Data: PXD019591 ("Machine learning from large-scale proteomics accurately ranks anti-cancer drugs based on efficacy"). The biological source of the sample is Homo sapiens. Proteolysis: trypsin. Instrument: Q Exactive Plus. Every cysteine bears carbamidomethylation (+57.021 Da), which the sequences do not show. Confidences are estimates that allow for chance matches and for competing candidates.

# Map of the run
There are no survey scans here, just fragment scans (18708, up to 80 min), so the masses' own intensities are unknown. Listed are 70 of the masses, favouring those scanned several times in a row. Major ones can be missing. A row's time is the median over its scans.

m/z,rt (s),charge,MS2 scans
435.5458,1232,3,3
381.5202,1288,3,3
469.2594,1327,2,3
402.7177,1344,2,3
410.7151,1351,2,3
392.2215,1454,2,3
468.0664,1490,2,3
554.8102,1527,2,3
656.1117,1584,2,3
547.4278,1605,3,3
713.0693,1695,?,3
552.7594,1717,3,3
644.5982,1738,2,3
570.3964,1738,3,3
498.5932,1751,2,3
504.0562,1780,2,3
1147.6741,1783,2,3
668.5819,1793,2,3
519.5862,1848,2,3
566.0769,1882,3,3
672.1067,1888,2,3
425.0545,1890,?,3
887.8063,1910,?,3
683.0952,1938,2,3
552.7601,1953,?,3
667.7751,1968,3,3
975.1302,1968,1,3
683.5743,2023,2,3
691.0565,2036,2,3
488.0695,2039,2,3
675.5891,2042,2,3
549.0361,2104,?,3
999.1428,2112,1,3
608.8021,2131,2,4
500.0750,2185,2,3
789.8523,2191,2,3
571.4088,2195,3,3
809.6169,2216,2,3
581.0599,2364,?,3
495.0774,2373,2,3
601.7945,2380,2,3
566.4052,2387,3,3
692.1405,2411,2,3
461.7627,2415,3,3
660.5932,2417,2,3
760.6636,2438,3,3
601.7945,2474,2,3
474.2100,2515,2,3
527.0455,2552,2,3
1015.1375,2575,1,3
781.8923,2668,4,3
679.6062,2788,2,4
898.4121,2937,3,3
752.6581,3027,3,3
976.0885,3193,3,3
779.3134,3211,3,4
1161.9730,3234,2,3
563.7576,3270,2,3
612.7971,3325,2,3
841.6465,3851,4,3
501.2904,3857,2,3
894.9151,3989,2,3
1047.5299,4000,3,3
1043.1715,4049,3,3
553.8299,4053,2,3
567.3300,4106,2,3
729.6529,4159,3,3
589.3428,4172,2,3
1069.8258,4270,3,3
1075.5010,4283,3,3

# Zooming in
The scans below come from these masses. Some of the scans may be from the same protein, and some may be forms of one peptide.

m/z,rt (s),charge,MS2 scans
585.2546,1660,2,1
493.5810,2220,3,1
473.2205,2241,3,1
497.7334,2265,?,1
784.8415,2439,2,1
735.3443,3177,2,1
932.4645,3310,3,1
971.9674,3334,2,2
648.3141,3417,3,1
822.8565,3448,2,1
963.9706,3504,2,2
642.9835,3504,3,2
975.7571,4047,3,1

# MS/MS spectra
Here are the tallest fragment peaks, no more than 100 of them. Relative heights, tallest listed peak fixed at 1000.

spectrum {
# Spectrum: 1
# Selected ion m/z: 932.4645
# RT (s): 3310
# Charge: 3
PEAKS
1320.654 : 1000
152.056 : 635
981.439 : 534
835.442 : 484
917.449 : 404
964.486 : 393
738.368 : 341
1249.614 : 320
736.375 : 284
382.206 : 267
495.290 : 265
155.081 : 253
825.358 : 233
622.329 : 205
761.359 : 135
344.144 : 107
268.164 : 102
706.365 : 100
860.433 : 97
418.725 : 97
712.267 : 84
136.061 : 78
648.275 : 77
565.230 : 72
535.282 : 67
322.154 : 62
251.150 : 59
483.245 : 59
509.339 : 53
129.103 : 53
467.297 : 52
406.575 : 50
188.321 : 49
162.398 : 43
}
Fragment ions:
| m/z | ion |
|---|---|
| 322.154 | y2 |
| 712.267 | y5 |
| 825.358 | y6 |
| 981.439 | y8 |
| 738.368 | y13 2+ |
| 251.150 | b2 |
| 622.329 | b6 |
| 736.375 | b7 |
| 835.442 | b8 |
| 964.486 | b9 |
| 1249.614 | b12 |
| 1320.654 | b13 |
| 648.275 | y5-CH4SO |
| 761.359 | y6-CH4SO |
| 860.433 | y7-CH4SO |
| 917.449 | y8-CH4SO |
| 706.365 | y13-CH4SO 2+ |
| 155.081 | int(PG) |
| 268.164 | int(PGL) |
| 344.144 | int(EVD) |
| 382.206 | int(PGLN) |
| 495.290 | int(PGLNL) |
Proposed sequence: HLGNTVNVEVDAAPGLNLGVIM[Oxidation]NEM[Oxidation]R
Probability correct: 90%

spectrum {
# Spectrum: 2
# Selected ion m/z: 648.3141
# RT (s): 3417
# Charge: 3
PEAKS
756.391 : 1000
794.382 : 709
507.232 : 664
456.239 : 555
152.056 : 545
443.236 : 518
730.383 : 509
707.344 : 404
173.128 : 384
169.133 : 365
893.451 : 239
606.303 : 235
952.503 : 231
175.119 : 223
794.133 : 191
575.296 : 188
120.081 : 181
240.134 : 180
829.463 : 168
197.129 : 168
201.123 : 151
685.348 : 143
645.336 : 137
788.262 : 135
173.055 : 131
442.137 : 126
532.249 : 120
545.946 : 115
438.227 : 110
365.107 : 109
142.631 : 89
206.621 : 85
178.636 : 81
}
Fragment ions:
| m/z | ion |
|---|---|
| 175.119 | y1 |
| 507.232 | y4 |
| 606.303 | y5 |
| 707.344 | y6 |
| 794.382 | y7 |
| 893.451 | y8 |
| 201.123 | b2 |
| 443.236 | y4-CH4SO |
| 730.383 | y7-CH4SO |
| 438.227 | y8-H2O 2+ |
| 685.348 | b7-H3PO4 |
| 756.391 | b8-H3PO4 |
| 952.503 | b10-H3PO4 |
| 173.128 | a2 |
| 169.133 | int(PV-CO) |
| 197.129 | int(PV) |
Proposed sequence: SLSSS[Phospho]LQAPVVSTVGM[Oxidation]QR
Probability correct: 35%
Next best: SLSS[Phospho]SLQAPVVSTVGM[Oxidation]QR (30%); SLS[Phospho]SSLQAPVVSTVGM[Oxidation]QR (30%)
Too few site-determining ions to place the modification firmly.

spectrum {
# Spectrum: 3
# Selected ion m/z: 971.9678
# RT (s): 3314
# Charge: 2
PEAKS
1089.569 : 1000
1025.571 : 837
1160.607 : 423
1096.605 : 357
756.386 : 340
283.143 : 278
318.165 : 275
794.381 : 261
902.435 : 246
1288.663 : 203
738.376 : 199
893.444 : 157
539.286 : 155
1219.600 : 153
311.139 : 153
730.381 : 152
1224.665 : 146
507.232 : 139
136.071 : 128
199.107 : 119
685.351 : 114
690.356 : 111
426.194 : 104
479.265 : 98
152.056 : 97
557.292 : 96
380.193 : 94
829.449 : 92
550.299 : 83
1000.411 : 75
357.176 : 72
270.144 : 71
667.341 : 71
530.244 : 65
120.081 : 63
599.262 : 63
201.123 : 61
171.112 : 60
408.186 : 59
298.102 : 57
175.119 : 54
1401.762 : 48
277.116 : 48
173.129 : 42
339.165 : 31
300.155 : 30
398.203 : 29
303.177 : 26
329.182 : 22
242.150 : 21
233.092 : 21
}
Fragment ions:
| m/z | ion |
|---|---|
| 175.119 | y1 |
| 303.177 | y2 |
| 507.232 | y4 |
| 794.381 | y7 |
| 893.444 | y8 |
| 1089.569 | y10 |
| 1160.607 | y11 |
| 1288.663 | y12 |
| 201.123 | b2 |
| 730.381 | y7-CH4SO |
| 829.449 | y8-CH4SO |
| 1025.571 | y10-CH4SO |
| 1096.605 | y11-CH4SO |
| 1224.665 | y12-CH4SO |
| 270.144 | b3-H3PO4 |
| 357.176 | b4-H3PO4 |
| 557.292 | b6-H3PO4 |
| 685.351 | b7-H3PO4 |
| 756.386 | b8-H3PO4 |
| 173.129 | a2 |
| 242.150 | int(LQ) |
| 329.182 | int(SLQ) |
Proposed sequence: SLS[Phospho]SSLQAPVVSTVGM[Oxidation]QR
Probability correct: 40%
Next best: SLSS[Phospho]SLQAPVVSTVGM[Oxidation]QR (25%); SLSSS[Phospho]LQAPVVSTVGM[Oxidation]QR (25%); S[Phospho]LSSSLQAPVVSTVGM[Oxidation]QR (10%)
Too few site-determining ions to place the modification firmly.

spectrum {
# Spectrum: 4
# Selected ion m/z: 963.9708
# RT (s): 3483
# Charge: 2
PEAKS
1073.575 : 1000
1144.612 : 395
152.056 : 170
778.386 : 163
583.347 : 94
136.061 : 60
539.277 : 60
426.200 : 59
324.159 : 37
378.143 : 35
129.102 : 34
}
Fragment ions:
| m/z | ion |
|---|---|
| 778.386 | y7 |
| 1073.575 | y10 |
| 1144.612 | y11 |
| 583.347 | int(PVVSTV) |
Proposed sequence: SLSSS[Phospho]LQAPVVSTVGMQR
Probability correct: 15%
Next best: S[Phospho]LSSSLQAPVVSTVGMQR (15%); SLSS[Phospho]SLQAPVVSTVGMQR (15%); SLS[Phospho]SSLQAPVVSTVGMQR (10%); another sequence or form (45%)
Too few site-determining ions to place the modification firmly.

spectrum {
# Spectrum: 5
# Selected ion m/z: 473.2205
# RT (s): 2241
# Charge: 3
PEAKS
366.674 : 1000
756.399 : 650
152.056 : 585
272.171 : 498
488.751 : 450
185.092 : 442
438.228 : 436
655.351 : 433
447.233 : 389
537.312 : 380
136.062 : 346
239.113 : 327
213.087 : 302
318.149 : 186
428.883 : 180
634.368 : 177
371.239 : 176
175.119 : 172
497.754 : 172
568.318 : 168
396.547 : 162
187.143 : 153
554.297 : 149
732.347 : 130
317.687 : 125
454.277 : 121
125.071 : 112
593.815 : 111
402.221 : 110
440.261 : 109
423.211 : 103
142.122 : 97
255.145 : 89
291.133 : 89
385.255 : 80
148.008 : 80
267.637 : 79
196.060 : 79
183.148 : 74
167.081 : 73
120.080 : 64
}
Fragment ions:
| m/z | ion |
|---|---|
| 175.119 | y1 |
| 272.171 | y2 |
| 385.255 | y3 |
| 213.087 | b2 |
| 255.145 | y2-NH3 |
| 454.277 | y4-H3PO4 |
| 568.318 | y5-H3PO4 |
| 655.351 | y6-H3PO4 |
| 756.399 | y7-H3PO4 |
| 447.233 | y8-H3PO4 2+ |
| 497.754 | y9-H3PO4 2+ |
| 554.297 | y10-H3PO4 2+ |
| 185.092 | a2 |
Proposed sequence: DPLTHTSNS[Phospho]LPR
Probability correct: 98%

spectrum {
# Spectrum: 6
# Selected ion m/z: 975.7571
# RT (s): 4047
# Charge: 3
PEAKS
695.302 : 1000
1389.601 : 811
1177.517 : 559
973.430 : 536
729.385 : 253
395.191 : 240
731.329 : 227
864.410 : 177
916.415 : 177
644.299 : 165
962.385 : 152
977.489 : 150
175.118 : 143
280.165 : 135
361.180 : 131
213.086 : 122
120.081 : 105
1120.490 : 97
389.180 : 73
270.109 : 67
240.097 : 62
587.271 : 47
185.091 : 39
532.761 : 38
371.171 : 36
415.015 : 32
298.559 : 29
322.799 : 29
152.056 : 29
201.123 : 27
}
Fragment ions:
| m/z | ion |
|---|---|
| 175.118 | y1 |
| 361.180 | y3 |
| 587.271 | y5 |
| 644.299 | y6 |
| 731.329 | y7 |
| 916.415 | y9 |
| 973.430 | y10 |
| 1120.490 | y11 |
| 1177.517 | y12 |
| 1389.601 | y14 |
| 695.302 | y14 2+ |
| 185.091 | b2 |
| 962.385 | b9 |
| 280.165 | b3-H2O |
| 395.191 | b4-H2O |
| 864.410 | b9-H3PO4 |
| 977.489 | b10-H3PO4 |
| 201.123 | int(LS) |
| 213.086 | int(DP) |
| 270.109 | int(PN[Deamidated]G) |
| 120.081 | F immonium |
Proposed sequence: SPLDPDS[Phospho]GLLSCTLPN[Deamidated]GFGGQSGPEGER
Probability correct: 90%

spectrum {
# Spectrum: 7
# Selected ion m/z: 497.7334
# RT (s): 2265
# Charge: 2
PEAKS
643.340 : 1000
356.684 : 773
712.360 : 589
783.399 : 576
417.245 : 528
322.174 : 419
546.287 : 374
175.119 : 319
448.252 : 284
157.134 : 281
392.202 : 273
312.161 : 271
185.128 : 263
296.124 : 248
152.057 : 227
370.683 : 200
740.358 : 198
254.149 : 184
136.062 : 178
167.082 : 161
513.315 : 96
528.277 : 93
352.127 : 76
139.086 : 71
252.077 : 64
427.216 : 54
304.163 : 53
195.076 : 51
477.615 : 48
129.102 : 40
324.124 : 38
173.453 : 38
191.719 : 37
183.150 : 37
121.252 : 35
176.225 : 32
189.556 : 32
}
Fragment ions:
| m/z | ion |
|---|---|
| 175.119 | y1 |
| 304.163 | y2 |
| 417.245 | y3 |
| 546.287 | y4 |
| 643.340 | y5 |
| 322.174 | y5 2+ |
| 185.128 | b2 |
| 352.127 | b3 |
| 528.277 | y4-H2O |
| 712.360 | y6-H3PO4 |
| 356.684 | y6-H3PO4 2+ |
| 783.399 | y7-H3PO4 |
| 392.202 | y7-H3PO4 2+ |
| 254.149 | b3-H3PO4 |
| 157.134 | a2 |
Proposed sequence: LAS[Phospho]PELER
Probability correct: 99%

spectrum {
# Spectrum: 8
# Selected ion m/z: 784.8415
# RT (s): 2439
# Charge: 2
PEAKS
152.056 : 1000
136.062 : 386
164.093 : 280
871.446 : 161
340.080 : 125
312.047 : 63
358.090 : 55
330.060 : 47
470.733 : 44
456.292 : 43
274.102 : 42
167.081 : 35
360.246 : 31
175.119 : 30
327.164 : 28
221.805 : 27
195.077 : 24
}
Fragment ions:
| m/z | ion |
|---|---|
| 175.119 | y1 |
| 456.292 | y4 |
| 871.446 | y8 |
| 274.102 | b3 |
| 470.733 | y9-H3PO4 2+ |
Proposed sequence: GDTVSAS[Phospho]PCSAPLAR
Probability correct: 75%
Next best: GDTVS[Phospho]ASPCSAPLAR (10%)
Too few site-determining ions to place the modification firmly.

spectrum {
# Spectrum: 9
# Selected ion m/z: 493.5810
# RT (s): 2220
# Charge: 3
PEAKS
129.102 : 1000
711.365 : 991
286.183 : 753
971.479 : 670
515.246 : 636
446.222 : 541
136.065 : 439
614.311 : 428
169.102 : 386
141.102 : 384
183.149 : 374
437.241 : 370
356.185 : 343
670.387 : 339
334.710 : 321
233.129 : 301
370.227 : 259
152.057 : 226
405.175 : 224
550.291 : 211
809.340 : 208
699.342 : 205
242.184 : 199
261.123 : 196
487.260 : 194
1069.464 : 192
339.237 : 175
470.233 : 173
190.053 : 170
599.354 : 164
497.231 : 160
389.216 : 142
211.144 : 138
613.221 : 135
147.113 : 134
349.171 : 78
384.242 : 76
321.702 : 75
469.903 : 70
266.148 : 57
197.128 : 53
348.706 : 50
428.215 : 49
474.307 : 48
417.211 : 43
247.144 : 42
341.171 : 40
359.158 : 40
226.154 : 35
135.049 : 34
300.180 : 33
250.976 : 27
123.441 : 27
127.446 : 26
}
Fragment ions:
| m/z | ion |
|---|---|
| 147.113 | y1 |
| 349.171 | y3 |
| 446.222 | y4 |
| 613.221 | y5 |
| 809.340 | y7 |
| 405.175 | y7 2+ |
| 1069.464 | y9 |
| 469.903 | y12 3+ |
| 670.387 | b6 |
| 129.102 | y1-H2O |
| 428.215 | y4-H2O |
| 515.246 | y5-H3PO4 |
| 614.311 | y6-H3PO4 |
| 711.365 | y7-H3PO4 |
| 356.185 | y7-H3PO4 2+ |
| 971.479 | y9-H3PO4 |
| 550.291 | y10-H3PO4 2+ |
| 197.128 | b4-NH3 2+ |
| 141.102 | a2 |
| 183.149 | int(PL-CO) |
| 211.144 | int(PL) |
| 226.154 | int(KP) |
| 233.129 | int(PY-CO) |
| 242.184 | int(LK) |
| 261.123 | int(PY) |
| 339.237 | int(PLK) |
| 389.216 | int(KPY) |
| 599.354 | int(PLKPY) |
Proposed sequence: APLKPYPVS[Phospho]PSDK
Probability correct: 99%

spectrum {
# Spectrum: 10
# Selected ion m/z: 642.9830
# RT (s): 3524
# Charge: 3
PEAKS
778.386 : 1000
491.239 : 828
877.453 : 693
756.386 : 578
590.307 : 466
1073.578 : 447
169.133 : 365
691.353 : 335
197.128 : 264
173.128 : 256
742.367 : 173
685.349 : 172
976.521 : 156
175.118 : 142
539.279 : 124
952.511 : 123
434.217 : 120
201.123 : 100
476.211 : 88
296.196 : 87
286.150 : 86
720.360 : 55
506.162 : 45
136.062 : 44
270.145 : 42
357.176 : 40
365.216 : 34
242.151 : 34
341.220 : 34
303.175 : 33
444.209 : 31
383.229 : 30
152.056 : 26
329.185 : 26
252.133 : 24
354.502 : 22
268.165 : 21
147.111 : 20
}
Fragment ions:
| m/z | ion |
|---|---|
| 175.118 | y1 |
| 303.175 | y2 |
| 434.217 | y3 |
| 491.239 | y4 |
| 590.307 | y5 |
| 691.353 | y6 |
| 778.386 | y7 |
| 877.453 | y8 |
| 976.521 | y9 |
| 1073.578 | y10 |
| 201.123 | b2 |
| 286.150 | y2-NH3 |
| 270.145 | b3-H3PO4 |
| 357.176 | b4-H3PO4 |
| 444.209 | b5-H3PO4 |
| 685.349 | b7-H3PO4 |
| 756.386 | b8-H3PO4 |
| 952.511 | b10-H3PO4 |
| 173.128 | a2 |
| 169.133 | int(PV-CO) |
| 197.128 | int(PV) |
| 242.151 | int(LQ) |
| 268.165 | int(APV) |
| 296.196 | int(PVV) |
| 383.229 | int(PVVS) |
Proposed sequence: SLS[Phospho]SSLQAPVVSTVGMQR
Probability correct: 45%
Next best: SLSSS[Phospho]LQAPVVSTVGMQR (25%); SLSS[Phospho]SLQAPVVSTVGMQR (25%); S[Phospho]LSSSLQAPVVSTVGMQR (5%)
Too few site-determining ions to place the modification firmly.

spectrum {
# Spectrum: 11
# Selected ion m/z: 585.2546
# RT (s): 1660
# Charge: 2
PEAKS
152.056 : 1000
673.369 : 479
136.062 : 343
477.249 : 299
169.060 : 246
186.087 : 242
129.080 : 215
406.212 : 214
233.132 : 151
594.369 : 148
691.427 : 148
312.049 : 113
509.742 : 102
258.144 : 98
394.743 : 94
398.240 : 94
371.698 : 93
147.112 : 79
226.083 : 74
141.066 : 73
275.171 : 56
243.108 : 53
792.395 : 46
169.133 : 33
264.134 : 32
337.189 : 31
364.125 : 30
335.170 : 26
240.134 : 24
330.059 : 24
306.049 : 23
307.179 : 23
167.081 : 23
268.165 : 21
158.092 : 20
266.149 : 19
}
Fragment ions:
| m/z | ion |
|---|---|
| 147.112 | y1 |
| 275.171 | y2 |
| 406.212 | y3 |
| 477.249 | y4 |
| 673.369 | y6 |
| 337.189 | y6 2+ |
| 186.087 | b2 |
| 243.108 | b3 |
| 258.144 | y2-NH3 |
| 371.698 | y7-H3PO4 2+ |
| 169.060 | b2-NH3 |
| 226.083 | b3-NH3 |
| 158.092 | a2 |
| 268.165 | int(PVA) |
| 364.125 | int(S[Phospho]PV) |
Proposed sequence: GQGSS[Phospho]PVAMQK
Probability correct: 90%
Next best: GQGS[Phospho]SPVAMQK (5%)
Too few site-determining ions to place the modification firmly.

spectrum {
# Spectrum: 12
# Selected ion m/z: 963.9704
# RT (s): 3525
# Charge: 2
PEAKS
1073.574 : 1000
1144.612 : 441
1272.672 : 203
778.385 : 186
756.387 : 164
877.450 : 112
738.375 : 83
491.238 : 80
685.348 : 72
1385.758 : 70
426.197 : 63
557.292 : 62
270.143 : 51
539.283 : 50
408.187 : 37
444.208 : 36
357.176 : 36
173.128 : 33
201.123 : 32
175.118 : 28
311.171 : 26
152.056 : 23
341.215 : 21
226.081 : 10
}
Fragment ions:
| m/z | ion |
|---|---|
| 175.118 | y1 |
| 491.238 | y4 |
| 778.385 | y7 |
| 877.450 | y8 |
| 1073.574 | y10 |
| 1144.612 | y11 |
| 1272.672 | y12 |
| 1385.758 | y13 |
| 201.123 | b2 |
| 270.143 | b3-H3PO4 |
| 357.176 | b4-H3PO4 |
| 444.208 | b5-H3PO4 |
| 557.292 | b6-H3PO4 |
| 685.348 | b7-H3PO4 |
| 756.387 | b8-H3PO4 |
| 173.128 | a2 |
Proposed sequence: SLS[Phospho]SSLQAPVVSTVGMQR
Probability correct: 65%
Next best: SLSS[Phospho]SLQAPVVSTVGMQR (20%); SLSSS[Phospho]LQAPVVSTVGMQR (10%)
Too few site-determining ions to place the modification firmly.

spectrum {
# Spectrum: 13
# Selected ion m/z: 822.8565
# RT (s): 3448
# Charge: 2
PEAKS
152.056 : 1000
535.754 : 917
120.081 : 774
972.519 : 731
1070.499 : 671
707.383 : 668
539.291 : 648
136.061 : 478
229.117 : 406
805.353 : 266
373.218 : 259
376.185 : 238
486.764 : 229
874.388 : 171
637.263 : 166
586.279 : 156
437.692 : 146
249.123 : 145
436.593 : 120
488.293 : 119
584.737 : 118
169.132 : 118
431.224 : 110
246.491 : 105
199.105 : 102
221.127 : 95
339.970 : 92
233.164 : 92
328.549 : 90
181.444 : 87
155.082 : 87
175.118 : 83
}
Fragment ions:
| m/z | ion |
|---|---|
| 175.118 | y1 |
| 373.218 | y3 |
| 637.263 | y5 |
| 805.353 | y7 |
| 584.737 | y10 2+ |
| 229.117 | b2 |
| 376.185 | b3 |
| 539.291 | y5-H3PO4 |
| 707.383 | y7-H3PO4 |
| 874.388 | y8-H3PO4 |
| 437.692 | y8-H3PO4 2+ |
| 1070.499 | y10-H3PO4 |
| 535.754 | y10-H3PO4 2+ |
| 586.279 | y11-H3PO4 2+ |
| 199.105 | int(TP) |
| 221.127 | int(FT-CO) |
| 249.123 | int(FT) |
| 120.081 | F immonium |
Proposed sequence: IDFTPVS[Phospho]PAPS[Phospho]PTR
Probability correct: 98%

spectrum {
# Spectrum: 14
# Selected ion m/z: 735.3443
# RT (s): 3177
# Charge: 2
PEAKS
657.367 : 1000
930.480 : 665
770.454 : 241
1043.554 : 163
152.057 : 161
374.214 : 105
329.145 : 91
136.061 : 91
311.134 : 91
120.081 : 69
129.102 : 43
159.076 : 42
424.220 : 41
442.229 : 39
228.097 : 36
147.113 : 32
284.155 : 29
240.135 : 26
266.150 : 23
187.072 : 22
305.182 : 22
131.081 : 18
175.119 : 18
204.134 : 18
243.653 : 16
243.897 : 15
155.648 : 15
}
Fragment ions:
| m/z | ion |
|---|---|
| 175.119 | y1 |
| 374.214 | y4 |
| 657.367 | y7 |
| 770.454 | y8 |
| 930.480 | y9 |
| 159.076 | b2 |
| 228.097 | b3-H3PO4 |
| 329.145 | b4-H3PO4 |
| 442.229 | b5-H3PO4 |
| 131.081 | a2 |
Proposed sequence: SAS[Phospho]TLCLPSVGAAR
Probability correct: 85%
Next best: SAST[Phospho]LCLPSVGAAR (10%); S[Phospho]ASTLCLPSVGAAR (5%)
Too few site-determining ions to place the modification firmly.

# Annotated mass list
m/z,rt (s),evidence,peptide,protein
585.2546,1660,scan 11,GQGSS[Phospho]PVAMQK (site uncertain),VCL
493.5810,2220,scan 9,APLKPYPVS[Phospho]PSDK,IARS1
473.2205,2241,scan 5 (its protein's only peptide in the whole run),DPLTHTSNS[Phospho]LPR,SPAST (rests on one peptide)
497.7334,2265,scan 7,LAS[Phospho]PELER,JUN (or a close relative)
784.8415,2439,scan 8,GDTVSAS[Phospho]PCSAPLAR (site uncertain),SKIC2
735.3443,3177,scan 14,SAS[Phospho]TLCLPSVGAAR (site uncertain),RHPN2P1 (or a close relative)
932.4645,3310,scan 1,HLGNTVNVEVDAAPGLNLGVIM[Oxidation]NEM[Oxidation]R,KRT20 (or a close relative)
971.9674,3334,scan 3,SLS[Phospho]SSLQAPVVSTVGM[Oxidation]QR (site uncertain),KRT20 (or a close relative)
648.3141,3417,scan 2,SLSSS[Phospho]LQAPVVSTVGM[Oxidation]QR (site uncertain),KRT20 (or a close relative)
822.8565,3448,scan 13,IDFTPVS[Phospho]PAPS[Phospho]PTR,PABIR2
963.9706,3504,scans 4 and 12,SLS[Phospho]SSLQAPVVSTVGMQR (site uncertain),KRT20 (or a close relative)
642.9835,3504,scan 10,SLS[Phospho]SSLQAPVVSTVGMQR (site uncertain),KRT20 (or a close relative)
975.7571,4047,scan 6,SPLDPDS[Phospho]GLLSCTLPN[Deamidated]GFGGQSGPEGER,SENP3

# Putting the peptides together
- Scans 1, 2, 3, 10 and 12: 2 peptides of Keratin, type I cytoskeletal 20 (KRT20, P35900). These scans cover residues 11-28 and 218-243 of its 424 residues. Scan 4 may belong here too.